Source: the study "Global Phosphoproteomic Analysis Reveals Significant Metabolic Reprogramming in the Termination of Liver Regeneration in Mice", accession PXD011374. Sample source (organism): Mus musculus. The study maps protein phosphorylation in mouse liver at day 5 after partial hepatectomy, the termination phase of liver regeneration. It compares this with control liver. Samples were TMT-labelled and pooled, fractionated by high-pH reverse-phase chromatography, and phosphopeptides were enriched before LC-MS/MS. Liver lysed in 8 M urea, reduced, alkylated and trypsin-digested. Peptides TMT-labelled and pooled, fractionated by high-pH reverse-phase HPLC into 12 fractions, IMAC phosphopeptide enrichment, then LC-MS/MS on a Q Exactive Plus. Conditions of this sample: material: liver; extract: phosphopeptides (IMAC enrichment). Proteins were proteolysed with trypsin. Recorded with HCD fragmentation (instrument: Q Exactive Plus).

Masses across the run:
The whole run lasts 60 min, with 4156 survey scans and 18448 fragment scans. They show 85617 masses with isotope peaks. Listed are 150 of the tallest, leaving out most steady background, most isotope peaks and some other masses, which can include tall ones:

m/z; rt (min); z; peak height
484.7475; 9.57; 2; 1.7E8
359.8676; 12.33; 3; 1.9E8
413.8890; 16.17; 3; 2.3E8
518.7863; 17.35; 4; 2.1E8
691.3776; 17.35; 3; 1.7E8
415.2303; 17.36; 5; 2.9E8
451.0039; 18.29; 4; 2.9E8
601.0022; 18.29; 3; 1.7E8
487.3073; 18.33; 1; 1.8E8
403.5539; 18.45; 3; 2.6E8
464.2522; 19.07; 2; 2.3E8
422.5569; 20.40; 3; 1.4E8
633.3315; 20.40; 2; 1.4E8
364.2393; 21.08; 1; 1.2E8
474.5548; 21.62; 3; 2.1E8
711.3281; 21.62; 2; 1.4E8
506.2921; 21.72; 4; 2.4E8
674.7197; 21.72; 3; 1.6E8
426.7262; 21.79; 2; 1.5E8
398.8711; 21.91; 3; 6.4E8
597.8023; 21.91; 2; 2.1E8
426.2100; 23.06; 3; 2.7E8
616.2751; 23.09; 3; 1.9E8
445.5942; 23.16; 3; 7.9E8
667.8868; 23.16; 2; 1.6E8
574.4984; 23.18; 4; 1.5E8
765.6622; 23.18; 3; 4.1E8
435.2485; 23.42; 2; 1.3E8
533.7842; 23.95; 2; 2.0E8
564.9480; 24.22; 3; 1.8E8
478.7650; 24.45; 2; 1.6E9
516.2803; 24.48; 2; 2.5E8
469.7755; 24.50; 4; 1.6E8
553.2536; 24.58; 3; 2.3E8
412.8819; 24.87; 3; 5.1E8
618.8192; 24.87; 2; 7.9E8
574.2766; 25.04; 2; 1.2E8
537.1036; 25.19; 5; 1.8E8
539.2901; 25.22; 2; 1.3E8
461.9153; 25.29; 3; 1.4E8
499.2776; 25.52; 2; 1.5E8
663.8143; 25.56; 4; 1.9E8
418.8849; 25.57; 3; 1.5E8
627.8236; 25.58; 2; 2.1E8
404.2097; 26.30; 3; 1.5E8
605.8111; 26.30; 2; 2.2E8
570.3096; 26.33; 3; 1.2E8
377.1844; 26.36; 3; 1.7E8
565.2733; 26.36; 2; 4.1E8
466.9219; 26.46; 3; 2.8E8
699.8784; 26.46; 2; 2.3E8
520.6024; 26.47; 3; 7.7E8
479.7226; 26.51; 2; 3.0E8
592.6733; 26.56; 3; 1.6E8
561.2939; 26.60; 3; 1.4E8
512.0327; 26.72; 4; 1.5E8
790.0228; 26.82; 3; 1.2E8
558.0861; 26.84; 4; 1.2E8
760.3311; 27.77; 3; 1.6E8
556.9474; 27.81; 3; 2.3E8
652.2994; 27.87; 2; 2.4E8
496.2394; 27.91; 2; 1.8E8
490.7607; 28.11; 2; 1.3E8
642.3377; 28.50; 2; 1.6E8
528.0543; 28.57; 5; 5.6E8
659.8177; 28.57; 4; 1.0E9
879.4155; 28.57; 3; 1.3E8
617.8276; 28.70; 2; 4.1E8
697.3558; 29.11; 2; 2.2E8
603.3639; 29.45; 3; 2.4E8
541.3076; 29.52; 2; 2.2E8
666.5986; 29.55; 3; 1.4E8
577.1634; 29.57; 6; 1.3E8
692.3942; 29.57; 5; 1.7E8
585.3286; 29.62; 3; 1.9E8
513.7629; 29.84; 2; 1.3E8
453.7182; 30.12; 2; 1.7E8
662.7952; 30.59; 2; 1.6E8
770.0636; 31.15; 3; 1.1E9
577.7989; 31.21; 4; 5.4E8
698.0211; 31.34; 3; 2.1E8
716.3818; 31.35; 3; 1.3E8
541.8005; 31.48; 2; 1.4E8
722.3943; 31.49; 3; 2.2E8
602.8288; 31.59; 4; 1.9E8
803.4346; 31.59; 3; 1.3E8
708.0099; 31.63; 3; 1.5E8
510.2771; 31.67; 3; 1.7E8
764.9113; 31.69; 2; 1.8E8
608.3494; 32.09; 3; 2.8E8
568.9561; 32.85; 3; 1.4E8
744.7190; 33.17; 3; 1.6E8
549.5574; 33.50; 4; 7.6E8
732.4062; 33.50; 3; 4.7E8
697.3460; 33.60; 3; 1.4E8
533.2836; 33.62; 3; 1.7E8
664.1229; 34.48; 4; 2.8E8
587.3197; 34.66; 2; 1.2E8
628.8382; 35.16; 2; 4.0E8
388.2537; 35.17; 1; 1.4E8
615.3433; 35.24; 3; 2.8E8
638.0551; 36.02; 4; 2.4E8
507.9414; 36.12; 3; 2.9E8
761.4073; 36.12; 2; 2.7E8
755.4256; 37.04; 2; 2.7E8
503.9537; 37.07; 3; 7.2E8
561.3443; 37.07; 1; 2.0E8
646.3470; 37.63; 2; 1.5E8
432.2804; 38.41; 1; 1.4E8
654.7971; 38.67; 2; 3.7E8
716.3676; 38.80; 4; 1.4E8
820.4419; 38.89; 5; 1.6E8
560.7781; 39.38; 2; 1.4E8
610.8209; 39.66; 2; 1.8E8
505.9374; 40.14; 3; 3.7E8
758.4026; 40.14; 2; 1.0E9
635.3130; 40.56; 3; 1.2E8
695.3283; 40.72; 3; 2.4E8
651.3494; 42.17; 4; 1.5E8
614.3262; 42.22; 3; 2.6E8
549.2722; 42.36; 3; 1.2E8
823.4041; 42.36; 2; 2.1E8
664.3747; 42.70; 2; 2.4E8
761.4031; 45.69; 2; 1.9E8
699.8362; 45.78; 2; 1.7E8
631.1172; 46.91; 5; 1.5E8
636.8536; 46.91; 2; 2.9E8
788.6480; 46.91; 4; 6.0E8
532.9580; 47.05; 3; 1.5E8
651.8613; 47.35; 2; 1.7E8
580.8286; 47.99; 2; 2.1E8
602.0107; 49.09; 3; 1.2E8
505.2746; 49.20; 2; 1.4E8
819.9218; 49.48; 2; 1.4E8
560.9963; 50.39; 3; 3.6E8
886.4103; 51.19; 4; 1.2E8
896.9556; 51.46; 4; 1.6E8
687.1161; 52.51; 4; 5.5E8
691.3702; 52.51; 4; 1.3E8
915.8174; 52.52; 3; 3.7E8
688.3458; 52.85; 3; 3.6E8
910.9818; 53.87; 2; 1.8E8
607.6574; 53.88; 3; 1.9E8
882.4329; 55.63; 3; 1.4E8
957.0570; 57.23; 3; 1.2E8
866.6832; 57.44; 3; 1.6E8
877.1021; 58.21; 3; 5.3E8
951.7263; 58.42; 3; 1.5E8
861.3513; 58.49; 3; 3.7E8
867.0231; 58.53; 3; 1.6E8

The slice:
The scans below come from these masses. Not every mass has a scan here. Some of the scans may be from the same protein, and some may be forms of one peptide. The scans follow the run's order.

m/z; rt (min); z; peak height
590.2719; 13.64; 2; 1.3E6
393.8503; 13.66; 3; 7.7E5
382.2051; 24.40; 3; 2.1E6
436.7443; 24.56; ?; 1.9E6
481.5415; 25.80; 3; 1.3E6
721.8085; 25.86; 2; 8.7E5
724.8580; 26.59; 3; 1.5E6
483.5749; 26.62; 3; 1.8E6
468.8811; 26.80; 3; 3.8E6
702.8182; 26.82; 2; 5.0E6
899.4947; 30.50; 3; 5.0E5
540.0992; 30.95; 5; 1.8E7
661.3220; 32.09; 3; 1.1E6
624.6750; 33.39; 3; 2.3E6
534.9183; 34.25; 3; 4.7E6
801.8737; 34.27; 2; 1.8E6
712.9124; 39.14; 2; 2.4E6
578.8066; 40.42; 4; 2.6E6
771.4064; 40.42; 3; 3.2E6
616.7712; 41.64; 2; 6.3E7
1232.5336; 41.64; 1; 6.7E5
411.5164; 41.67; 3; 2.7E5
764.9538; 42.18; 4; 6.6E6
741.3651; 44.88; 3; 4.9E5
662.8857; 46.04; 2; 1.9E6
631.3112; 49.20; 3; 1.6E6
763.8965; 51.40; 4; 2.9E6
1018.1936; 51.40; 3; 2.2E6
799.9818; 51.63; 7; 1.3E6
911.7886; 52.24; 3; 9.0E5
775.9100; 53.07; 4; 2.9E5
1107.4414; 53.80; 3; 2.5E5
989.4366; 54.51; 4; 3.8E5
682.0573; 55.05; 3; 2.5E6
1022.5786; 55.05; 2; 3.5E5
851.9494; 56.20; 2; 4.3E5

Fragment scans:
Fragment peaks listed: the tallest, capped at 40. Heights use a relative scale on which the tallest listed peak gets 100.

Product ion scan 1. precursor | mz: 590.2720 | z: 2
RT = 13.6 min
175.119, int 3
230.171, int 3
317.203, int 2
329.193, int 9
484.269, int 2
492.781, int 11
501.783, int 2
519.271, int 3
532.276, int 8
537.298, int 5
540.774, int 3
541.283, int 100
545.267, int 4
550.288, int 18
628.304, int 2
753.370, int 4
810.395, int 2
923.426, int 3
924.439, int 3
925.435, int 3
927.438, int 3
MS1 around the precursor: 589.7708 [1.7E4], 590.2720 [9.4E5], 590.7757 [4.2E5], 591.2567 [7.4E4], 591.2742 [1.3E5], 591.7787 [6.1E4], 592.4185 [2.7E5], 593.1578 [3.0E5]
Peak labels:
175.119  y1
329.193  y3
545.267  y5
317.203  b1
628.304  y6-H3PO4
537.298  b3-H3PO4
753.370  b5-H3PO4
810.395  b6-H3PO4
541.283  precursor-H3PO4 2+
230.171  cleaved tag
Proposed peptide: (tmt)-SHT(ph)SEGPR
Conf.: 0.95
Not ruled out: none found

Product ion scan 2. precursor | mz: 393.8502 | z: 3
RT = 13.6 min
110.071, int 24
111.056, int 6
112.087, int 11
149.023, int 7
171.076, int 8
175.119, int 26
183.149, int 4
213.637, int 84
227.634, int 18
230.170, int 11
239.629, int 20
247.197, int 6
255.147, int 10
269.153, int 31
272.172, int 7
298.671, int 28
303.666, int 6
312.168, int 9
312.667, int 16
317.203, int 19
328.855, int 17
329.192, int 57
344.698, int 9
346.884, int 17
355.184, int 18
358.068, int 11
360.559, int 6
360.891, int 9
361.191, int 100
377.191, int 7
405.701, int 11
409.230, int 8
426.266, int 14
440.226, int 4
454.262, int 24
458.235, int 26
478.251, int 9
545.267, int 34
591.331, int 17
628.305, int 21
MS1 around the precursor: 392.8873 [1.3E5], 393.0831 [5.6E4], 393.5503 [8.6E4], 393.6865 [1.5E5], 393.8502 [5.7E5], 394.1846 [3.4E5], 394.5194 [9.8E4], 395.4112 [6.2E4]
The same neutral mass as scan 1, at another charge and at about the same time. Recurring here: scan 1's b1, y1, y3 and y5.
Peak labels:
175.119  y1
272.172  y2
329.192  y3
458.235  y4
545.267  y5
317.203  b1
454.262  b2
227.634  b2 2+
255.147  y2-NH3
312.168  y3-NH3
440.226  y4-H2O
628.305  y6-H3PO4
269.153  b3-H3PO4 2+
312.667  b4-H3PO4 2+
377.191  b5-H3PO4 2+
405.701  b6-H3PO4 2+
426.266  a2
361.191  precursor-H3PO4 3+
110.071  imm(H)
112.087  imm(R-NH3)
230.170  cleaved tag
Proposed peptide: (tmt)-SHT(ph)SEGPR
Conf.: 0.98
Not ruled out: none found

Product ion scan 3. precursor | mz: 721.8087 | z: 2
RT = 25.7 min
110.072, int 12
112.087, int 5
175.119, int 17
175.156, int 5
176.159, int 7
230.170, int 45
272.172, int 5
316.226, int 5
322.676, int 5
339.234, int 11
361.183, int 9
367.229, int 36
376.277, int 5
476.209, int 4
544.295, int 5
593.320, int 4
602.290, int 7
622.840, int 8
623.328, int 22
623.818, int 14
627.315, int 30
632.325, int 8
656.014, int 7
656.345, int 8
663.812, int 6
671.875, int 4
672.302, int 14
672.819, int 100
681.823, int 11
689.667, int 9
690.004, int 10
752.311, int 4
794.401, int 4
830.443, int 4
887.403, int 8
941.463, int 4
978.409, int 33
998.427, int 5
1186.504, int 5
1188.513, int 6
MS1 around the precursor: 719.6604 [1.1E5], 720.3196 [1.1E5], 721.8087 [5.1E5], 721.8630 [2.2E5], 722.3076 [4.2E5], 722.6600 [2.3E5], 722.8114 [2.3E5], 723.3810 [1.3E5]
Peak labels:
175.119  y1
367.229  b1
593.320  b3
794.401  b5
941.463  b6
752.311  y6-H3PO4
978.409  y8-H3PO4
339.234  a1
672.819  precursor-H3PO4 2+
110.072  imm(H)
112.087  imm(R-NH3)
230.170  cleaved tag
Proposed peptide: (tmt)-HPESNFC(cam)S(ph)R
Conf.: 0.98
Not ruled out: none found

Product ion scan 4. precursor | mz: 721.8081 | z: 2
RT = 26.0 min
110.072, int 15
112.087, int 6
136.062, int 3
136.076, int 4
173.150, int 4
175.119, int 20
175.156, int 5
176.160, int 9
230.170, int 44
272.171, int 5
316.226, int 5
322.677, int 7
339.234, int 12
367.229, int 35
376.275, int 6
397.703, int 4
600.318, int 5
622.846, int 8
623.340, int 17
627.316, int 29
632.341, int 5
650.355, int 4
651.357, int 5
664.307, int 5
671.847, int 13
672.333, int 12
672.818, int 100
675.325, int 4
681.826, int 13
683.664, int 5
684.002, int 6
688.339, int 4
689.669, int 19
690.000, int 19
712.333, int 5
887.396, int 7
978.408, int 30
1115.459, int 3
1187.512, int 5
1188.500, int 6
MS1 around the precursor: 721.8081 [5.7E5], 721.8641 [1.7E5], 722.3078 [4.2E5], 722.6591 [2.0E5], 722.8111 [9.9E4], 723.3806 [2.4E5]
Peak labels:
175.119  y1
367.229  b1
397.703  b5 2+
978.408  y8-H3PO4
339.234  a1
672.818  precursor-H3PO4 2+
110.072  imm(H)
112.087  imm(R-NH3)
230.170  cleaved tag
Proposed peptide: (tmt)-HPESNFC(cam)S(ph)R
Conf.: 0.80
Not ruled out: (tmt)-HPES(ph)NFC(cam)SR (prob. 0.10)
Positional isomers that this scan does not fully resolve.

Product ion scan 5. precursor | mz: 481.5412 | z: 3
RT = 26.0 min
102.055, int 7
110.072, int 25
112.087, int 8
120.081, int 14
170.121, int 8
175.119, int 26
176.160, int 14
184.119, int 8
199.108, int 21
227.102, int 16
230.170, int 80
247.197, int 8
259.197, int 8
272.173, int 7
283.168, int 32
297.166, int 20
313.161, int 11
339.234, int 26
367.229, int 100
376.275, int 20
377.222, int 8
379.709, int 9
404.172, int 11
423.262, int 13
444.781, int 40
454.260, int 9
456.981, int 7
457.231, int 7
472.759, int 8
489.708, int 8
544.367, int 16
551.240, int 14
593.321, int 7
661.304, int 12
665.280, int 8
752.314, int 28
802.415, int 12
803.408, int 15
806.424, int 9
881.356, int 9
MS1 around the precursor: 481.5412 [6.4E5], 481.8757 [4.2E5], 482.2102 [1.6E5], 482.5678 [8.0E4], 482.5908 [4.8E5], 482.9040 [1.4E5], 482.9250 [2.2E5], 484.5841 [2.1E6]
The same neutral mass as scan 3, in a different charge state and at about the same time. Recurring here: scan 3's b1, b3 and y1.
Peak labels:
175.119  y1
367.229  b1
184.119  b1 2+
593.321  b3
297.166  b3 2+
404.172  y3-H3PO4
551.240  y4-H3PO4
665.280  y5-H3PO4
752.314  y6-H3PO4
881.356  y7-H3PO4
489.708  y8-H3PO4 2+
339.234  a1
199.108  internal PE-CO
227.102  internal PE
102.055  imm(E)
110.072  imm(H)
112.087  imm(R-NH3)
120.081  imm(F)
230.170  cleaved tag
Proposed peptide: (tmt)-HPESNFC(cam)S(ph)R
Conf.: 0.99
Not ruled out: none found

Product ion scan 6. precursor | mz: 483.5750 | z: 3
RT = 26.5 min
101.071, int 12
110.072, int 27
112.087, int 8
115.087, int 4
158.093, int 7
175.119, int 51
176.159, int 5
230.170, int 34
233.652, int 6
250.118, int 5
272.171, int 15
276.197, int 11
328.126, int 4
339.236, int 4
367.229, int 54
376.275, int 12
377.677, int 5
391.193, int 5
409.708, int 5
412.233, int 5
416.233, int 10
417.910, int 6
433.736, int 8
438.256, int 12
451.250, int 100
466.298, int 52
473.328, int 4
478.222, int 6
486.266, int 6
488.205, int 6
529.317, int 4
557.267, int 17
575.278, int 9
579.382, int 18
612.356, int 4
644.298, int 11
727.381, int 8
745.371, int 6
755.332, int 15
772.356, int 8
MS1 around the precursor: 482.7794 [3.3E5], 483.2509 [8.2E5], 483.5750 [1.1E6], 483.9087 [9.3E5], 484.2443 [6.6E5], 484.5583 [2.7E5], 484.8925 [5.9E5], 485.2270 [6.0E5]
Peak labels:
175.119  y1
391.193  y3
478.222  y4
575.278  y5
367.229  b1
466.298  b2
233.652  b2 2+
579.382  b3
158.093  y1-NH3
557.267  y5-H2O
644.298  y6-H3PO4
772.356  y7-H3PO4
339.236  a1
101.071  imm(Q)
110.072  imm(H)
112.087  imm(R-NH3)
230.170  cleaved tag
Proposed peptide: (tmt)-HVIQS(ph)PSTDR
Conf.: 0.90
Not ruled out: (tmt)-HVIQSPS(ph)TDR (prob. 0.10)
Positional isomers that this scan does not fully resolve.

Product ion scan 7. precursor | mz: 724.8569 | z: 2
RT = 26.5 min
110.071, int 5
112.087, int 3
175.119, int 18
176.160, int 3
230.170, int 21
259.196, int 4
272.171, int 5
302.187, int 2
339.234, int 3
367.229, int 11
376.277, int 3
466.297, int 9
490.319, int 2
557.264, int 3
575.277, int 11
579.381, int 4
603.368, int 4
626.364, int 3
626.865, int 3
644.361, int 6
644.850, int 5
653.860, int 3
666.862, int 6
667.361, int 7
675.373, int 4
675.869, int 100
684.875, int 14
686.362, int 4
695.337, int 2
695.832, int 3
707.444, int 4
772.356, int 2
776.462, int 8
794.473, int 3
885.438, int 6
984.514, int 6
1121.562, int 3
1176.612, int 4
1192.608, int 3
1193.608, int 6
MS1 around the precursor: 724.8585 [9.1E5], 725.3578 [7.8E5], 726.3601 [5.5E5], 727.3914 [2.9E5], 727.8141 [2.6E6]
Same neutral mass as scan 6, in a different charge state and at about the same time. The peaks in common include that scan's b1, b2, b3, y1 and y5.
Peak labels:
175.119  y1
575.277  y5
367.229  b1
466.297  b2
579.381  b3
707.444  b4
557.264  y5-H2O
772.356  y7-H3PO4
885.438  y8-H3PO4
984.514  y9-H3PO4
776.462  b5-H3PO4
1176.612  b9-H3PO4
339.234  a1
675.869  precursor-H3PO4 2+
110.071  imm(H)
112.087  imm(R-NH3)
230.170  cleaved tag
Proposed peptide: (tmt)-HVIQS(ph)PSTDR
Conf.: 0.85
Not ruled out: (tmt)-HVIQSPS(ph)TDR (prob. 0.10)
Positional isomers that this scan does not fully resolve.

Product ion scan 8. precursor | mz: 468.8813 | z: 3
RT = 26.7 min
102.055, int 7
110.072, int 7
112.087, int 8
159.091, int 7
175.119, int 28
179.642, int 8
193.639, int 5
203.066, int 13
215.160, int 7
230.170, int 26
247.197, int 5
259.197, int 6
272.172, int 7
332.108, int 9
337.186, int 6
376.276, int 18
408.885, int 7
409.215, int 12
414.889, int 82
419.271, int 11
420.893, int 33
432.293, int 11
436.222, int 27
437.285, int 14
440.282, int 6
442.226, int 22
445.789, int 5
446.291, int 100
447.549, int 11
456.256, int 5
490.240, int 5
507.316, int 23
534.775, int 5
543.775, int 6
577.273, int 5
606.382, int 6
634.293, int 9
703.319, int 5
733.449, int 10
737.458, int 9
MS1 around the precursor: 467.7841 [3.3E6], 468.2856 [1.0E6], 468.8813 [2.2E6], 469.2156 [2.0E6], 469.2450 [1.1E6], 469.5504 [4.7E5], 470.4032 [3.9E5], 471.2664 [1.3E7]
Peak labels:
175.119  y1
490.240  y3
577.273  y4
634.293  y5
193.639  b1 2+
703.319  y6-H3PO4
440.282  b2-NH3
337.186  b4-H3PO4 2+
409.215  b6-H3PO4 2+
436.222  precursor-H3PO4 3+
447.549  precursor-CH4SO 3+
102.055  imm(E)
112.087  imm(R-NH3)
159.091  imm(W)
230.170  cleaved tag
Proposed peptide: (tmt)-RAM(ox)S(ph)GSWER
Conf.: 0.99
Not ruled out: none found

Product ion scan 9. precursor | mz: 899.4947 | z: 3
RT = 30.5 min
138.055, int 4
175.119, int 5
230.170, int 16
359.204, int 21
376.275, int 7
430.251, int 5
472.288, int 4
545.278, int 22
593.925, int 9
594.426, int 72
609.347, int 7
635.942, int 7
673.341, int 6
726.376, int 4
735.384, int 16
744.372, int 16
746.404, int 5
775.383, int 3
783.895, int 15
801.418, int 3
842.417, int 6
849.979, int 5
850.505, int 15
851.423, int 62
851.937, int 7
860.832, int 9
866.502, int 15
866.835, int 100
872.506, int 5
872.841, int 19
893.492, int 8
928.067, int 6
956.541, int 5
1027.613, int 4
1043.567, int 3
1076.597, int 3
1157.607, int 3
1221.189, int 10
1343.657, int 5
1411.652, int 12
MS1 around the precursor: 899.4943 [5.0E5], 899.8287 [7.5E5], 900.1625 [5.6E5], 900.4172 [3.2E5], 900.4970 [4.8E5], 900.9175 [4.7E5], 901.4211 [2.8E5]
Peak labels:
376.275  y1
594.426  y4 2+
1076.597  y14 2+
430.251  b2
545.278  b3
673.341  b5
744.372  b6
635.942  y5-H3PO4 2+
928.067  y11-H3PO4 2+
1027.613  y14-H3PO4 2+
1411.652  b13-H3PO4
866.835  precursor-H3PO4 3+
893.492  precursor-H2O 3+
230.170  cleaved tag
Proposed peptide: (tmt)-AEDGAAPSPSSET(ph)PK(tmt)K(tmt)K(tmt)
Conf.: 0.80
Not ruled out: none of these (prob. 0.20)

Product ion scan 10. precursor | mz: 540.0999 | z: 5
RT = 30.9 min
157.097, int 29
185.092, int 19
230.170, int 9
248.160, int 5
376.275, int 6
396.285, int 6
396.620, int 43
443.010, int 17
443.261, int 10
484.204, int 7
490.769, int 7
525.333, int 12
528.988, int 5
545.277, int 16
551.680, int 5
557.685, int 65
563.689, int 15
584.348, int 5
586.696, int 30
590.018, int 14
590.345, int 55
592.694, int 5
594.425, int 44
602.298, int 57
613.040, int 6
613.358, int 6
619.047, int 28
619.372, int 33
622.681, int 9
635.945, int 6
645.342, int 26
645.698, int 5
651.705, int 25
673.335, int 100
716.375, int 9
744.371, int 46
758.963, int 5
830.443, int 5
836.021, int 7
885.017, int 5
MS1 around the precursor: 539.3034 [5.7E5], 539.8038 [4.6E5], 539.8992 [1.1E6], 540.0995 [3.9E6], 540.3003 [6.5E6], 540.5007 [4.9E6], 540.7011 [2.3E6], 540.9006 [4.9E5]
Peak labels:
376.275  y1
594.425  y4 2+
396.620  y4 3+
885.017  y9 2+
590.345  y9 3+
651.705  y11 3+
545.277  b3
602.298  b4
673.335  b5
744.371  b6
635.945  y5-H3PO4 2+
836.021  y9-H3PO4 2+
645.342  a5
716.375  a6
157.097  internal PS-CO
185.092  internal PS
230.170  cleaved tag
Proposed peptide: (tmt)-AEDGAAPSPSSET(ph)PK(tmt)K(tmt)K(tmt)
Conf.: 0.80
Not ruled out: (tmt)-AEDGAAPSPS(ph)SETPK(tmt)K(tmt)K(tmt) (prob. 0.05); (tmt)-AEDGAAPSPSS(ph)ETPK(tmt)K(tmt)K(tmt) (prob. 0.05)
Positional isomers that this scan does not fully resolve.

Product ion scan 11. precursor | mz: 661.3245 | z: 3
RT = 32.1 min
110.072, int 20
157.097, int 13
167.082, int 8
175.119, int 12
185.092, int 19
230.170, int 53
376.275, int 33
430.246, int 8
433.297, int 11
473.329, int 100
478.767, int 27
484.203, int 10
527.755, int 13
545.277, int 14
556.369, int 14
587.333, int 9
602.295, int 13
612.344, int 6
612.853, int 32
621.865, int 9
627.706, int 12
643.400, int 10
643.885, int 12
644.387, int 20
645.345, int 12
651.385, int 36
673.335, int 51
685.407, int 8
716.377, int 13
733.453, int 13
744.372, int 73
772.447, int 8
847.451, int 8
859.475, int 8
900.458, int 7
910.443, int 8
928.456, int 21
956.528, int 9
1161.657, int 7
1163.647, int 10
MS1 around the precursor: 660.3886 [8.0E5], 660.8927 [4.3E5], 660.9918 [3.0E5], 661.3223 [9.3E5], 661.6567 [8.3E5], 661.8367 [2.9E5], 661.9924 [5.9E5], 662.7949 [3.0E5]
Peak labels:
376.275  y1
473.329  y2
527.755  y7 2+
430.246  b2
545.277  b3
602.295  b4
673.335  b5
744.372  b6
928.456  b8
556.369  y3-H3PO4
685.407  y4-H3PO4
859.475  y6-H3PO4
956.528  y7-H3PO4
478.767  y7-H3PO4 2+
910.443  b8-H2O
645.345  a5
716.377  a6
900.458  a8
157.097  internal PS-CO
167.082  internal PS-H2O
185.092  internal PS
230.170  cleaved tag
Proposed peptide: (tmt)-AEDGAAPSPSSET(ph)PK(tmt)
Conf.: 0.95
Not ruled out: none found

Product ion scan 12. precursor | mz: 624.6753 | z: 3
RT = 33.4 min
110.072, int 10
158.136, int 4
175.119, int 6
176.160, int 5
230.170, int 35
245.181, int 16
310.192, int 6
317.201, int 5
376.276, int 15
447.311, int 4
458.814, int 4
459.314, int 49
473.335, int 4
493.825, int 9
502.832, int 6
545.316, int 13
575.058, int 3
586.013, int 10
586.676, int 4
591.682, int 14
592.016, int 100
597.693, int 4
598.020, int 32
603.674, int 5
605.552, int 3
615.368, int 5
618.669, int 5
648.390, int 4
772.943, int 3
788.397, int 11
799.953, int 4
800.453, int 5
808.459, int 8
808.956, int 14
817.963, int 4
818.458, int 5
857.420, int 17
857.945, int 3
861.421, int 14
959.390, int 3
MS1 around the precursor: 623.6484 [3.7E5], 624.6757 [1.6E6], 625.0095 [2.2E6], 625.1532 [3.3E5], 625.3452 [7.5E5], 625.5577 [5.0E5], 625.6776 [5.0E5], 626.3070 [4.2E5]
Peak labels:
376.276  y1
459.314  y4 2+
317.201  b1
545.316  b3
788.397  b5
493.825  y5-H3PO4 2+
615.368  y7-H3PO4 2+
857.420  b6-H3PO4
592.016  precursor-H3PO4 3+
618.669  precursor-H2O 3+
230.170  cleaved tag
Proposed peptide: (tmt)-SLDQDS(ph)PSK(tmt)K(tmt)
Conf.: 0.99
Not ruled out: none found

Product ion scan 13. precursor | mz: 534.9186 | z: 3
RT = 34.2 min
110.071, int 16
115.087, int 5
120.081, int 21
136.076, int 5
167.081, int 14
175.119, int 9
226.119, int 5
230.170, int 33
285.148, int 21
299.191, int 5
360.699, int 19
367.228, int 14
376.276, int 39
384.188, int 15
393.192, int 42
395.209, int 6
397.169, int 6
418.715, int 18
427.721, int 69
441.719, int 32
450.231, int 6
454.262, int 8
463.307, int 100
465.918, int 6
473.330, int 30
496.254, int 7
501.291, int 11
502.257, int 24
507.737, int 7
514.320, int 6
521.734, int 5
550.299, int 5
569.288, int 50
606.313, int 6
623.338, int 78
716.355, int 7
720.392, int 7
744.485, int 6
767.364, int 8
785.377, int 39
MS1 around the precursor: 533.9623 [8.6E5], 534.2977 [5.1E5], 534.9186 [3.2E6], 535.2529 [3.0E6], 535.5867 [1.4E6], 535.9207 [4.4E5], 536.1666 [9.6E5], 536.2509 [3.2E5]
Peak labels:
376.276  y1
463.307  y2
623.338  y3
720.392  y4
360.699  y4 2+
367.228  b1
454.262  b2
569.288  b3
285.148  b3 2+
716.355  b4
606.313  y3-NH3
395.209  y5-H3PO4 2+
785.377  b5-H3PO4
393.192  b5-H3PO4 2+
441.719  b6-H3PO4 2+
521.734  b7-H3PO4 2+
502.257  precursor-H3PO4 3+
110.071  imm(H)
120.081  imm(F)
230.170  cleaved tag
Proposed peptide: (tmt)-HSDFS(ph)PC(cam)SK(tmt)
Conf.: 0.99
Not ruled out: none found

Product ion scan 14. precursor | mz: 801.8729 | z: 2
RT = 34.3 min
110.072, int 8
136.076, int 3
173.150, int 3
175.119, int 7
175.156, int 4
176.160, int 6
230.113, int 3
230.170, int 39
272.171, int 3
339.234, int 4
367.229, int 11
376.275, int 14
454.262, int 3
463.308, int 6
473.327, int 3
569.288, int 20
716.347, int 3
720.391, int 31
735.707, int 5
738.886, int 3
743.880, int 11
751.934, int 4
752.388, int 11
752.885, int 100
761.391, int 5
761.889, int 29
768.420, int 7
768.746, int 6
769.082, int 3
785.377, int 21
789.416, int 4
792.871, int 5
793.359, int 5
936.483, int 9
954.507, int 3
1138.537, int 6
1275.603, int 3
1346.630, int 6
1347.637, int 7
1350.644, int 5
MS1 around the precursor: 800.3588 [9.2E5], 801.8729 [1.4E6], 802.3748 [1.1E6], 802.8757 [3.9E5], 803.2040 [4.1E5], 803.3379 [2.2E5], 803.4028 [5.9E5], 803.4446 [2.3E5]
The same neutral mass as scan 13, at another charge and at about the same time. Recurring here: scan 13's b1, b2, b3, y1, y2 and y4.
Peak labels:
376.275  y1
463.308  y2
720.391  y4
367.229  b1
454.262  b2
569.288  b3
789.416  y5-H3PO4
936.483  y6-H3PO4
1138.537  y8-H3PO4
785.377  b5-H3PO4
339.234  a1
752.885  precursor-H3PO4 2+
792.871  precursor-H2O 2+
793.359  precursor-NH3 2+
110.072  imm(H)
230.170  cleaved tag
Proposed peptide: (tmt)-HSDFS(ph)PC(cam)SK(tmt)
Conf.: 0.99
Not ruled out: none found

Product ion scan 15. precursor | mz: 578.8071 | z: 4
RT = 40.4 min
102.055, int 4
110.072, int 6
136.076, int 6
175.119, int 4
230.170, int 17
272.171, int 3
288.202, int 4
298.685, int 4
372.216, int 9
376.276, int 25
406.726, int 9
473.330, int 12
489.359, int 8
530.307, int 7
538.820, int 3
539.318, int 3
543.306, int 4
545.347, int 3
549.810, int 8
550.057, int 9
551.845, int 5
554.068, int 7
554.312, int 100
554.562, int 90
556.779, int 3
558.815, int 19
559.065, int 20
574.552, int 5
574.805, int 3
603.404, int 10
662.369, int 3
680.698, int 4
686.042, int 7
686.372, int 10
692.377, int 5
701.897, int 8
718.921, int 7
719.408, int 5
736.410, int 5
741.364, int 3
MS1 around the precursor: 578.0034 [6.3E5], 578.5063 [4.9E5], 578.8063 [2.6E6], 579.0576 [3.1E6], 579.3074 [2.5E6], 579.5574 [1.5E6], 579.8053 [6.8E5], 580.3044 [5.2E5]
Peak labels:
376.276  y1
489.359  y2
603.404  y3
551.845  y7 2+
701.897  y10 2+
372.216  b4 2+
736.410  y11-H3PO4 2+
406.726  b5-H3PO4 2+
556.779  b8-H3PO4 2+
554.312  precursor-H3PO4 4+
574.552  precursor-NH3 4+
102.055  imm(E)
230.170  cleaved tag
554.562  precursor-H3PO4 4+ isotope
574.805  precursor-NH3 4+ isotope
Proposed peptide: (tmt)-LERDS(ph)NADRETINLK(tmt)
Conf.: 0.90
Not ruled out: none found

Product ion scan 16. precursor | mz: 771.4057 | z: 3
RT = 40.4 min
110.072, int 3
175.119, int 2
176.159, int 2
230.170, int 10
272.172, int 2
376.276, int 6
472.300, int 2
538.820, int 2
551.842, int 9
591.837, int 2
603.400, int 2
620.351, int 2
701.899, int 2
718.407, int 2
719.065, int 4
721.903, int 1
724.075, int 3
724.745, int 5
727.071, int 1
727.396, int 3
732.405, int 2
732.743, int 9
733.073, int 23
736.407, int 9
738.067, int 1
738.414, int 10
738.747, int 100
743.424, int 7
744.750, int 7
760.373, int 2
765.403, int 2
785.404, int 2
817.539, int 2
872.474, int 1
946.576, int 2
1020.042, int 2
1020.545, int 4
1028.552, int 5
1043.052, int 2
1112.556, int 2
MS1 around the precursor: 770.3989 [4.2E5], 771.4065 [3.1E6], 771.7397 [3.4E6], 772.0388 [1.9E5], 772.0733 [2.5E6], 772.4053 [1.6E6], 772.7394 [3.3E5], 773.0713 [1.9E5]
The same neutral mass as scan 15, at another charge and at about the same time. Shared peaks include that scan's y1, y3, y7 2+ and y10 2+.
Peak labels:
376.276  y1
603.400  y3
817.539  y5
946.576  y6
551.842  y7 2+
701.899  y10 2+
785.404  y11 2+
472.300  b2
743.424  b4
736.407  y11-H3PO4 2+
1112.556  b8-H3PO4
738.747  precursor-H3PO4 3+
765.403  precursor-H2O 3+
230.170  cleaved tag
Proposed peptide: (tmt)-LERDS(ph)NADRETINLK(tmt)
Conf.: 0.99
Not ruled out: none found

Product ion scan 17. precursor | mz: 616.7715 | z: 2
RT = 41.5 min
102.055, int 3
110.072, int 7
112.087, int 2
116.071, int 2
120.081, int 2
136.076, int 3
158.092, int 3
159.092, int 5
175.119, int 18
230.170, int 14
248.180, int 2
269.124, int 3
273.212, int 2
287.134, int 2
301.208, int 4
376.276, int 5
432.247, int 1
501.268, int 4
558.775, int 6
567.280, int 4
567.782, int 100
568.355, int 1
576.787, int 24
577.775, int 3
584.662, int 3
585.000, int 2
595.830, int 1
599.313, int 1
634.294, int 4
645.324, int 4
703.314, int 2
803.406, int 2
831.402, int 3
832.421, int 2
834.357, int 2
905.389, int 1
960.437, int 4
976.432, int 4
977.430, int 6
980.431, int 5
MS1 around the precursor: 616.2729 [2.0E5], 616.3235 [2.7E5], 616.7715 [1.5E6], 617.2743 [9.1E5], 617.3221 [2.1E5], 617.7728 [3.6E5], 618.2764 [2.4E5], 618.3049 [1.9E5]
Peak labels:
175.119  y1
634.294  y5
301.208  b1
432.247  b2
158.092  y1-NH3
287.134  y2-NH3
703.314  y6-H3PO4
834.357  y7-H3PO4
501.268  b3-H3PO4
645.324  b5-H3PO4
831.402  b6-H3PO4
960.437  b7-H3PO4
273.212  a1
567.782  precursor-H3PO4 2+
102.055  imm(E)
112.087  imm(R-NH3)
159.092  imm(W)
230.170  cleaved tag
Proposed peptide: (tmt)-AMS(ph)GSWER
Conf.: 0.98
Not ruled out: none found

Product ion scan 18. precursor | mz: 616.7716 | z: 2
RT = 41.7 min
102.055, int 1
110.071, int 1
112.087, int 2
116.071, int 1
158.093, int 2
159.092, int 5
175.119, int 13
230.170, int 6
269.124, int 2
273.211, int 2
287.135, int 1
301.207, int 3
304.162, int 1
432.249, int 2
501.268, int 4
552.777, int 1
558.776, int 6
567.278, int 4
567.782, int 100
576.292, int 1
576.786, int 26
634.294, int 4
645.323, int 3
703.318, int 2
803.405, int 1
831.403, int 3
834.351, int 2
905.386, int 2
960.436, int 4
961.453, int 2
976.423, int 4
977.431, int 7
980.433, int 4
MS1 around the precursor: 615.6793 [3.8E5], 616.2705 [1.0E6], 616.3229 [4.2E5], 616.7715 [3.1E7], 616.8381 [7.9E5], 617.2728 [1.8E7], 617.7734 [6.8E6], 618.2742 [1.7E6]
The same precursor as scan 17 and at about the same time. The peaks in common include that scan's b1, b2, y1 and y5.
Peak labels:
175.119  y1
304.162  y2
634.294  y5
301.207  b1
432.249  b2
158.093  y1-NH3
287.135  y2-NH3
703.318  y6-H3PO4
834.351  y7-H3PO4
501.268  b3-H3PO4
645.323  b5-H3PO4
831.403  b6-H3PO4
960.436  b7-H3PO4
273.211  a1
567.782  precursor-H3PO4 2+
102.055  imm(E)
112.087  imm(R-NH3)
159.092  imm(W)
230.170  cleaved tag
Proposed peptide: (tmt)-AMS(ph)GSWER
Conf.: 0.95
Not ruled out: none found

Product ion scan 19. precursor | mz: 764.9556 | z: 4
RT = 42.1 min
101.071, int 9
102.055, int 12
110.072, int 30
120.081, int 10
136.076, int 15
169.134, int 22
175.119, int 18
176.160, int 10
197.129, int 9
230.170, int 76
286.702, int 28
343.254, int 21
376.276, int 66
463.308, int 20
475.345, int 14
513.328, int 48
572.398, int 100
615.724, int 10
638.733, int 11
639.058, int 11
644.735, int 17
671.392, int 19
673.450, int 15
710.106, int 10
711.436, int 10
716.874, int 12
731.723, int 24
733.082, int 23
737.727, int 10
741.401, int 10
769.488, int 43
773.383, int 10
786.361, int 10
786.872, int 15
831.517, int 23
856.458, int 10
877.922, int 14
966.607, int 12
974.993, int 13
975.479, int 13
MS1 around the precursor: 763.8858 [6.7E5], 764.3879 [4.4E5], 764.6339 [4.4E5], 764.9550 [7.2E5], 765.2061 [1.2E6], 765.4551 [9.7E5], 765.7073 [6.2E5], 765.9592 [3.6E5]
Peak labels:
376.276  y1
475.345  y2
572.398  y3
286.702  y3 2+
673.450  y4
831.517  y6
711.436  y12 2+
769.488  b9-H3PO4 2+
966.607  b13-H3PO4 2+
230.170  cleaved tag
Proposed peptide: (tmt)-K(tmt)SPSGPVK(tmt)S(ph)PPLSPVGTTPVK(tmt)
Conf.: 0.60
Not ruled out: (tmt)-K(tmt)S(ph)PSGPVK(tmt)SPPLSPVGTTPVK(tmt) (prob. 0.15); (tmt)-K(tmt)SPS(ph)GPVK(tmt)SPPLSPVGTTPVK(tmt) (prob. 0.10)
Positional isomers that this scan does not fully resolve.

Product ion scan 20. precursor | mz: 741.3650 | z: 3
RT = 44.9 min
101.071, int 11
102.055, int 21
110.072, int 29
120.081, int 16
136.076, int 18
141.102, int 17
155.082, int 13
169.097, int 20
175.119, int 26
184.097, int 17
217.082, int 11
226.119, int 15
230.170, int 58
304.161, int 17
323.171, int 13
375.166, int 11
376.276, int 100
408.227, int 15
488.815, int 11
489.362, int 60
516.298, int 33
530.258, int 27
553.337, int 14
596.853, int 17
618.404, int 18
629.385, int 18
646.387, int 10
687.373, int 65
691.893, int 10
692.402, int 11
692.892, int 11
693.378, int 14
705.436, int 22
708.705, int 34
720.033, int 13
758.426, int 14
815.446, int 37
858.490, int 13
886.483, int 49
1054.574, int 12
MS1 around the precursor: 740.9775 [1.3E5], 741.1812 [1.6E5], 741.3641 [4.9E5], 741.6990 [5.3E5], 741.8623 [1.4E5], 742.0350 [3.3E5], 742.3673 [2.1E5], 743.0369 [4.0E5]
Peak labels:
175.119  y1
304.161  y2
530.258  y4
488.815  b4 2+
553.337  b5 2+
596.853  b6 2+
646.387  b7 2+
708.705  precursor-H3PO4 3+
720.033  precursor-CH4SO 3+
102.055  imm(E)
120.081  imm(F)
230.170  cleaved tag
Proposed peptide: (tmt)-K(tmt)FLEESVSM(ox)S(ph)PEER
Conf.: 0.85
Not ruled out: (tmt)-K(tmt)FLEESVS(ph)M(ox)SPEER (prob. 0.15)
Positional isomers that this scan does not fully resolve.

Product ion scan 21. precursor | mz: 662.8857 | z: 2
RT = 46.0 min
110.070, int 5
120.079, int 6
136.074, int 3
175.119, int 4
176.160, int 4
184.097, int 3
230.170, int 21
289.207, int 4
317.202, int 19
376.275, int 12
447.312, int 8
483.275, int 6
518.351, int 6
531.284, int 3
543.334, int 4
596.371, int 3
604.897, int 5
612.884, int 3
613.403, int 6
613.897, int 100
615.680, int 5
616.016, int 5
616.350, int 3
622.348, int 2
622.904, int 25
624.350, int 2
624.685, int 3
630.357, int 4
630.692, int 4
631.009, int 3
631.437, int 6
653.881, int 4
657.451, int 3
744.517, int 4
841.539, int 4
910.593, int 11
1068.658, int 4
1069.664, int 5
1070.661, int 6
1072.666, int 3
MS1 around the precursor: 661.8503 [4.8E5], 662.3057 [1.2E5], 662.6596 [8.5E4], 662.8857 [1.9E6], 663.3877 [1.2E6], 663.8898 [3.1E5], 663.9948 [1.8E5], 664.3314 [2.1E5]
Peak labels:
376.275  y1
447.312  y2
518.351  y3
631.437  y4
744.517  y5
317.202  b1
910.593  y7-H3PO4
483.275  b3-H3PO4
289.207  a1
613.897  precursor-H3PO4 2+
653.881  precursor-H2O 2+
230.170  cleaved tag
Proposed peptide: (tmt)-SPS(ph)ILAAK(tmt)
Conf.: 0.98
Not ruled out: none found

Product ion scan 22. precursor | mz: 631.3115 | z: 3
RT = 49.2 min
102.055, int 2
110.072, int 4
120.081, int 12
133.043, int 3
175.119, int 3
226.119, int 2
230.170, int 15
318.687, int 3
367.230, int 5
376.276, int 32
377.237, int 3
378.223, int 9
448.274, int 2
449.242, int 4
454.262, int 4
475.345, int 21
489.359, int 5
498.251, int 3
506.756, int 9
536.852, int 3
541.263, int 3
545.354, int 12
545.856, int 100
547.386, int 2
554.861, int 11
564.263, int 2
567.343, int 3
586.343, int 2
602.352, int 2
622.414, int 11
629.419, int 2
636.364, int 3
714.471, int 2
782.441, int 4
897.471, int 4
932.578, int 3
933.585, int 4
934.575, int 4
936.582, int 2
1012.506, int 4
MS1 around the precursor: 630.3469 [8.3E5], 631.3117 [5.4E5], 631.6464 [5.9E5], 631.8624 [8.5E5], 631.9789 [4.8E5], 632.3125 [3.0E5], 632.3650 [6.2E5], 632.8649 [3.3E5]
Peak labels:
376.276  y1
475.345  y2
622.414  y3
782.441  y4
897.471  y5
449.242  y5 2+
367.230  b1
454.262  b2
567.343  b3
636.364  b4-H3PO4
318.687  b4-H3PO4 2+
1012.506  b7-H3PO4
506.756  b7-H3PO4 2+
110.072  imm(H)
120.081  imm(F)
133.043  imm(C(cam))
230.170  cleaved tag
Proposed peptide: (tmt)-HSLS(ph)FNDC(cam)FVK(tmt)
Conf.: 0.99
Not ruled out: none found

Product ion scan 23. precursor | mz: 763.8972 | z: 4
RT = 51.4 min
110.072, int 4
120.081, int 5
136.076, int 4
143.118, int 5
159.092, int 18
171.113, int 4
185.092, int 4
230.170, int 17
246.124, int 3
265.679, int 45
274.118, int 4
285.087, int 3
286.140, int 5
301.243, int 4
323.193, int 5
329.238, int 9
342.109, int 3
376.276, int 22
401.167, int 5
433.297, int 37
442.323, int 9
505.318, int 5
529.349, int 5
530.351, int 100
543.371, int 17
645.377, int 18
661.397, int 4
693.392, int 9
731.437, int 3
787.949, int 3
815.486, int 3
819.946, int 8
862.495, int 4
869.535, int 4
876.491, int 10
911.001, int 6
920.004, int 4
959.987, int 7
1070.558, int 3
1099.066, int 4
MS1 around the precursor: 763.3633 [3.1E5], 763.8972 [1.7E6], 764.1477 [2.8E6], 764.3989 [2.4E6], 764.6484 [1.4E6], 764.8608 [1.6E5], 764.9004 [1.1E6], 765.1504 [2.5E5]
Peak labels:
376.276  y1
433.297  y2
530.351  y3
265.679  y3 2+
645.377  y4
323.193  y4 2+
815.486  y6
329.238  b1
442.323  b2
543.371  b3
869.535  b6
693.392  b10 2+
819.946  b13-H3PO4 2+
876.491  b14-H3PO4 2+
920.004  b15-H3PO4 2+
959.987  b15-H2O 2+
1070.558  b17-H3PO4 2+
1099.066  b18-H3PO4 2+
301.243  a1
143.118  internal GL-CO
171.113  internal GL
185.092  internal PS
246.124  internal SW-CO
274.118  internal SW
286.140  internal DGL
401.167  internal DGLD
159.092  imm(W)
230.170  cleaved tag
Proposed peptide: (tmt)-VLTPTQVM(ox)NRPSS(ph)ISWDGLDPGK(tmt)
Conf.: 0.50
Not ruled out: (tmt)-VLTPTQVM(ox)NRPS(ph)SISWDGLDPGK(tmt) (prob. 0.45)
Positional isomers that this scan does not fully resolve.

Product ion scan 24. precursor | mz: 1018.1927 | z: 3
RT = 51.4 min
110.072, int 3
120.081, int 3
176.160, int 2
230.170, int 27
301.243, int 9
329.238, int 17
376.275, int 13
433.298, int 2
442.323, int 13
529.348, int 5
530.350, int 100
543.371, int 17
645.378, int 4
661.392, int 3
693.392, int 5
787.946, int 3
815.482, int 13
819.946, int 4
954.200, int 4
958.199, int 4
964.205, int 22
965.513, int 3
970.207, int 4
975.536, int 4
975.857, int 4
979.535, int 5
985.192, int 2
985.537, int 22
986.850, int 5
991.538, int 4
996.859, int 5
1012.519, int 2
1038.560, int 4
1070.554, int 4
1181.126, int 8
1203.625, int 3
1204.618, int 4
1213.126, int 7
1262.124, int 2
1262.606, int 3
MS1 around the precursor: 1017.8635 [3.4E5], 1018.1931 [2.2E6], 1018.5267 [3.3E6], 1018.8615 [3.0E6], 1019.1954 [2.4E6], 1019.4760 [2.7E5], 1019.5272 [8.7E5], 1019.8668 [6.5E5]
Peak labels:
376.275  y1
433.298  y2
530.350  y3
645.378  y4
815.482  y6
1203.625  y9
329.238  b1
442.323  b2
543.371  b3
693.392  b10 2+
819.946  b13-H3PO4 2+
1070.554  b17-H3PO4 2+
1213.126  b20-H3PO4 2+
301.243  a1
985.537  precursor-H3PO4 3+
996.859  precursor-CH4SO 3+
1012.519  precursor-NH3 3+
230.170  cleaved tag
1204.618  y9 isotope
Proposed peptide: (tmt)-VLTPTQVM(ox)NRPSS(ph)ISWDGLDPGK(tmt)
Conf.: 0.55
Not ruled out: (tmt)-VLTPTQVM(ox)NRPS(ph)SISWDGLDPGK(tmt) (prob. 0.40)
Positional isomers that this scan does not fully resolve.

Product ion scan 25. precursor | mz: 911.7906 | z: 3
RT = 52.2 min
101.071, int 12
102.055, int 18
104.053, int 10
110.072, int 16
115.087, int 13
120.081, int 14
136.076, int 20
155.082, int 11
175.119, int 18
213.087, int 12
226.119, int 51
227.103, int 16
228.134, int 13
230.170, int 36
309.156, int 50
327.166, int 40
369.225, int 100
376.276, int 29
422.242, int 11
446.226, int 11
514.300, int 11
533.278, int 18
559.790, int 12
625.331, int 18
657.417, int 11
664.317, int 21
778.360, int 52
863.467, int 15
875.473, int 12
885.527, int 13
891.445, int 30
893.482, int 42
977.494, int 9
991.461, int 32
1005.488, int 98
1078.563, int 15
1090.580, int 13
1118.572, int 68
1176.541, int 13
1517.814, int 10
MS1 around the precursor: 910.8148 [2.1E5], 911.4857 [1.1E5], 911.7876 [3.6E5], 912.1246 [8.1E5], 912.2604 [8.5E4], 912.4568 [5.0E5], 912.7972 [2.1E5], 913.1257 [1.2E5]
Peak labels:
175.119  y1
369.225  y3
991.461  y9
1176.541  y11
533.278  b3
664.317  b4
778.360  b5
891.445  b6
1005.488  b7
1118.572  b8
893.482  y9-H3PO4
1078.563  y11-H3PO4
1517.814  y15-H3PO4
977.494  a7
1090.580  a8
155.082  internal PG
226.119  internal PQ
228.134  internal NL
309.156  internal PQT-H2O
327.166  internal PQT
625.331  internal PQTLGQ
101.071  imm(Q)
104.053  imm(M)
230.170  cleaved tag
Proposed peptide: (tmt)-DSTMNLNIPQTLGQPGLTSS(ph)PPR
Conf.: 0.65
Not ruled out: (tmt)-DSTMNLNIPQTLGQPGLTS(ph)SPPR (prob. 0.15); (tmt)-DSTMNLNIPQTLGQPGLT(ph)SSPPR (prob. 0.10)
Positional isomers that this scan does not fully resolve.

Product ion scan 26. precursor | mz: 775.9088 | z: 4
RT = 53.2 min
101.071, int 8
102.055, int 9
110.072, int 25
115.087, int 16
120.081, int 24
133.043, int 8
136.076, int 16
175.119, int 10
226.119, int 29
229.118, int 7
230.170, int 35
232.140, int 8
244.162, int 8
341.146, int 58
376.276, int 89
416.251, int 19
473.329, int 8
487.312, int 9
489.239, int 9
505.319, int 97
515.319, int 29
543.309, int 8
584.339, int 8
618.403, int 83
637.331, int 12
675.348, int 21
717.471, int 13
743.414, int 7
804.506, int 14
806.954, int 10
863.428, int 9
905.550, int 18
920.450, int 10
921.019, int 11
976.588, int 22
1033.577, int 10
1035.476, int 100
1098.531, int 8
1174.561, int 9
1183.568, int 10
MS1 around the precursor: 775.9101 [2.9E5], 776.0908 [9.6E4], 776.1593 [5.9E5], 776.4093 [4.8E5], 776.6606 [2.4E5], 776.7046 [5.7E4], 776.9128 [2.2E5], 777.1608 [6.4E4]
Peak labels:
376.276  y1
505.319  y2
618.403  y3
717.471  y4
804.506  y5
905.550  y6
976.588  y7
806.954  y13 2+
921.019  y15 2+
1033.577  y17 2+
416.251  b1
515.319  b2
675.348  b3
863.428  b5
920.450  b6
1035.476  b7
1098.531  b18 2+
487.312  y2-H2O
1183.568  b20-H2O 2+
226.119  internal PQ
229.118  internal DL
341.146  internal DPQ
101.071  imm(Q)
102.055  imm(E)
110.072  imm(H)
133.043  imm(C(cam))
230.170  cleaved tag
Proposed peptide: (tmt)-WVC(cam)TSGDPQDLAVTDHLATSVLEK(tmt)
Conf.: 0.99
Not ruled out: none found

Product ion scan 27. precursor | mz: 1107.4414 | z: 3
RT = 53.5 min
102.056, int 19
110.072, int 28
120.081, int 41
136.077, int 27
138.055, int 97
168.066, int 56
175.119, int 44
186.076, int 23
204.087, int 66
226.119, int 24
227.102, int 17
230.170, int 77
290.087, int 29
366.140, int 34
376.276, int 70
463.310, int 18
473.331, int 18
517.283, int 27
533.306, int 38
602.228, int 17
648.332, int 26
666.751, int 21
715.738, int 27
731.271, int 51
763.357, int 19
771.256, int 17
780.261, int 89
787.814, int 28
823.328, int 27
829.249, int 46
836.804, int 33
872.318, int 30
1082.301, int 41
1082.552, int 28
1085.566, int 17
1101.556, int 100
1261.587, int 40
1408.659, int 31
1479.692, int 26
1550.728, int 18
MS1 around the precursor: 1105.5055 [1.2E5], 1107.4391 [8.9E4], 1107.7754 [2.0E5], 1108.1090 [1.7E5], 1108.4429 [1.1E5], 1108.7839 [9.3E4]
Peak labels:
175.119  y1
533.306  y5
648.332  y6
763.357  y7
1101.556  y10
1261.587  y11
1408.659  y12
1479.692  y13
1550.728  y14
517.283  b3
829.249  b11 2+
715.738  b10-H3PO4 2+
780.261  b11-H3PO4 2+
836.804  b12-H3PO4 2+
872.318  b13-H3PO4 2+
226.119  internal PQ
102.056  imm(E)
110.072  imm(H)
120.081  imm(F)
230.170  cleaved tag
Proposed peptide: (tmt)-ATDS(ph)HS(ph)DS(ph)EEELAAFC(cam)PQLDDSTVAR
Conf.: 0.85
Not ruled out: none of these (prob. 0.15)

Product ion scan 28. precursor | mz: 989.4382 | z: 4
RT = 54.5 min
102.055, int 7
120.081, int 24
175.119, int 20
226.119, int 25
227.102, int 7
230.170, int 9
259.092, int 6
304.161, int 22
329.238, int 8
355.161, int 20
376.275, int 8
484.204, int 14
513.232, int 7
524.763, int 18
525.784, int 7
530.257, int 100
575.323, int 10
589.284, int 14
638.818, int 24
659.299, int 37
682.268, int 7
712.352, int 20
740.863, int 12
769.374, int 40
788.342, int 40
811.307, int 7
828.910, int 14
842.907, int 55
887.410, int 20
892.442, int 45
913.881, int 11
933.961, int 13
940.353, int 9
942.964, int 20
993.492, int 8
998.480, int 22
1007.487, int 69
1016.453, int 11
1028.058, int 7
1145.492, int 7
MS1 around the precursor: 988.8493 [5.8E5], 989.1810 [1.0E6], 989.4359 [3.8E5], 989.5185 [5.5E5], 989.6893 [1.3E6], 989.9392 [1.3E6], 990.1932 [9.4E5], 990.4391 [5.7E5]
Peak labels: -
Proposed peptide: no peptide assigned

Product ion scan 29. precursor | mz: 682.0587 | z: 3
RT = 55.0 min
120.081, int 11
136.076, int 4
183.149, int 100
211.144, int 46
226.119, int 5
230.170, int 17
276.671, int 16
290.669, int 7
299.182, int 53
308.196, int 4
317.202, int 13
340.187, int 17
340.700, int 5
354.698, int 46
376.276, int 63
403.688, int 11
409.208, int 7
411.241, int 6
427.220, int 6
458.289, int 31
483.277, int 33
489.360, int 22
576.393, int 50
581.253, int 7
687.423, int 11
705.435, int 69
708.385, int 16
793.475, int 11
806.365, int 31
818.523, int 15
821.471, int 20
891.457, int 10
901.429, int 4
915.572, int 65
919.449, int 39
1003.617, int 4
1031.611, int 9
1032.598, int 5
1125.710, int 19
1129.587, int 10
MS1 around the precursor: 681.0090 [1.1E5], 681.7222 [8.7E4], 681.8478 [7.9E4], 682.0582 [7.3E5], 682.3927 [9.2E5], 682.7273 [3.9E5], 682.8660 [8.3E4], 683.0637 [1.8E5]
Peak labels:
376.276  y1
489.360  y2
576.393  y3
705.435  y4
818.523  y5
915.572  y6
458.289  y6 2+
1125.710  y8
317.202  b1
581.253  b3
806.365  b5
919.449  b6
1129.587  b8
687.423  y4-H2O
483.277  b3-H3PO4
708.385  b5-H3PO4
821.471  b6-H3PO4
1031.611  b8-H3PO4
891.457  a6
183.149  internal LP-CO
211.144  internal LP
226.119  internal PQ
308.196  internal PLP
340.187  internal PIE
427.220  internal PIES
230.170  cleaved tag
Proposed peptide: (tmt)-SPS(ph)PQLPLPIESIK(tmt)
Conf.: 0.90
Not ruled out: none found

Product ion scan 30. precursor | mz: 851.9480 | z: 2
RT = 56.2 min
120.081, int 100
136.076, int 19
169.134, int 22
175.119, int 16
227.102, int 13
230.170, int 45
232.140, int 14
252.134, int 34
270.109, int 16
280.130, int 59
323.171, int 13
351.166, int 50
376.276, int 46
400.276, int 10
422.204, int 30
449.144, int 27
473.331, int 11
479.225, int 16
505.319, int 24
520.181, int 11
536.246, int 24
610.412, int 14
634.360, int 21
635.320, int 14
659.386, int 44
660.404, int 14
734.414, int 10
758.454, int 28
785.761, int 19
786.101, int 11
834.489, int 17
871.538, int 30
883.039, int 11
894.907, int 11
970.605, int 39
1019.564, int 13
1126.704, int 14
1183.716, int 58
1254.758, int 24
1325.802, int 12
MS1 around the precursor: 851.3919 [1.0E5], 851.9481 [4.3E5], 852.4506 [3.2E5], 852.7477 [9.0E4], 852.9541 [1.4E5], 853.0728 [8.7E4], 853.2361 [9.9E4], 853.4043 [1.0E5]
Peak labels:
175.119  y1
232.140  y2
659.386  y7
758.454  y8
871.538  y9
970.605  y10
1126.704  y12
1183.716  y13
1254.758  y14
1325.802  y15
449.144  b4
520.181  b5
280.130  b3-H3PO4
351.166  b4-H3PO4
422.204  b5-H3PO4
479.225  b6-H3PO4
536.246  b7-H3PO4
635.320  b8-H3PO4
Proposed peptide: (ac)-AS(ph)PAAGGVVIVGSGLIGR
Conf.: 0.99
Not ruled out: none found

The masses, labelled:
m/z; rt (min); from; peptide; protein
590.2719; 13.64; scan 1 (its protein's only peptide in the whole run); (tmt)-SHT(ph)SEGPR; Ndrg1 (rests on one peptide)
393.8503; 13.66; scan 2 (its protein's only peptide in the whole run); (tmt)-SHT(ph)SEGPR; Ndrg1 (rests on one peptide)
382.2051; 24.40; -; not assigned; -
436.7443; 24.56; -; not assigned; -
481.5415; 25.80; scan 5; (tmt)-HPESNFC(cam)S(ph)R; Adh1
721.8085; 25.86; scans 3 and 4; (tmt)-HPESNFC(cam)S(ph)R; Adh1
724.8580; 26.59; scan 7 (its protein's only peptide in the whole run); (tmt)-HVIQS(ph)PSTDR (site uncertain); Scaper (rests on one peptide)
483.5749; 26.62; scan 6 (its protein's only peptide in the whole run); (tmt)-HVIQS(ph)PSTDR (site uncertain); Scaper (rests on one peptide)
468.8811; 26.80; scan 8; (tmt)-RAM(ox)S(ph)GSWER; Retreg3
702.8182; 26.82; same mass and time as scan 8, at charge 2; (tmt)-RAM(ox)S(ph)GSWER; Retreg3
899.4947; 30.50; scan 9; (tmt)-AEDGAAPSPSSET(ph)PK(tmt)K(tmt)K(tmt) (uncertain); Marcks, if the peptide is right
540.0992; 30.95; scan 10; (tmt)-AEDGAAPSPSSET(ph)PK(tmt)K(tmt)K(tmt) (site uncertain); Marcks
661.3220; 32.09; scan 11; (tmt)-AEDGAAPSPSSET(ph)PK(tmt); Marcks
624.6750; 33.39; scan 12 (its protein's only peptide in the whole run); (tmt)-SLDQDS(ph)PSK(tmt)K(tmt); Bltp1 (or a close relative) (rests on one peptide)
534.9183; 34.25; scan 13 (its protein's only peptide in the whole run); (tmt)-HSDFS(ph)PC(cam)SK(tmt); Mmtag2 (rests on one peptide)
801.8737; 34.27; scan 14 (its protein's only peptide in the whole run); (tmt)-HSDFS(ph)PC(cam)SK(tmt); Mmtag2 (rests on one peptide)
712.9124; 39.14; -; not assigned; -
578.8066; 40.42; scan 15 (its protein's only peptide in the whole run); (tmt)-LERDS(ph)NADRETINLK(tmt); Cd86 (rests on one peptide)
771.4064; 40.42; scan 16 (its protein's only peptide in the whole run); (tmt)-LERDS(ph)NADRETINLK(tmt); Cd86 (rests on one peptide)
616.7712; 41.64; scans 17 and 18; (tmt)-AMS(ph)GSWER; Retreg3
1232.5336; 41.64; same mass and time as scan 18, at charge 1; (tmt)-AMS(ph)GSWER; Retreg3
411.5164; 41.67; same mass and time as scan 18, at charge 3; (tmt)-AMS(ph)GSWER; Retreg3
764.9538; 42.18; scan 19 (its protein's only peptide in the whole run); (tmt)-K(tmt)SPSGPVK(tmt)S(ph)PPLSPVGTTPVK(tmt) (site uncertain); Ashwin (Q922M7) (rests on one peptide)
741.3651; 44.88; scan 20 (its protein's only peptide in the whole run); (tmt)-K(tmt)FLEESVSM(ox)S(ph)PEER (site uncertain); Uchl3 (or a close relative) (rests on one peptide)
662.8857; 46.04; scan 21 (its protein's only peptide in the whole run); (tmt)-SPS(ph)ILAAK(tmt); Znf385b (rests on one peptide)
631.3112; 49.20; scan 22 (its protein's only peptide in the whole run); (tmt)-HSLS(ph)FNDC(cam)FVK(tmt); Foxa1 (or a close relative) (rests on one peptide)
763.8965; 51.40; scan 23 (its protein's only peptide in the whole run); (tmt)-VLTPTQVM(ox)NRPSS(ph)ISWDGLDPGK(tmt) (site uncertain); Pebp1 (rests on one peptide)
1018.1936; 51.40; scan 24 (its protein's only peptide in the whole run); (tmt)-VLTPTQVM(ox)NRPSS(ph)ISWDGLDPGK(tmt) (site uncertain); Pebp1 (rests on one peptide)
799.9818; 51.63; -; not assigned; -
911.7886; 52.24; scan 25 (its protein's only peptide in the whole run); (tmt)-DSTMNLNIPQTLGQPGLTSS(ph)PPR (site uncertain); Fgd4 (rests on one peptide)
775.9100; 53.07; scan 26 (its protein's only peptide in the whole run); (tmt)-WVC(cam)TSGDPQDLAVTDHLATSVLEK(tmt); Uroc1 (rests on one peptide)
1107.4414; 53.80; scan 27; (tmt)-ATDS(ph)HS(ph)DS(ph)EEELAAFC(cam)PQLDDSTVAR; Retreg3
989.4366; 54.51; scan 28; not assigned; -
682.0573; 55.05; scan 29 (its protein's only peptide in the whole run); (tmt)-SPS(ph)PQLPLPIESIK(tmt); L3mbtl2 (rests on one peptide)
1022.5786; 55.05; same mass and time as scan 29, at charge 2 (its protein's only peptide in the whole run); (tmt)-SPS(ph)PQLPLPIESIK(tmt); L3mbtl2 (rests on one peptide)
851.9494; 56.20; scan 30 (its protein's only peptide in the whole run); (ac)-AS(ph)PAAGGVVIVGSGLIGR; Cryl1 (rests on one peptide)

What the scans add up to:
- Scans 8, 17, 18 and 27: 3 peptides of Reticulophagy regulator 3 (Retreg3, Q9CQV4). These scans cover residues 23-31 and 253-278 of its 466 residues.
- Scans 10 and 11: 2 peptides of Myristoylated alanine-rich C-kinase substrate (Marcks, P26645). These scans cover residues 131-147 of its 309 residues. Scan 9 may belong here too.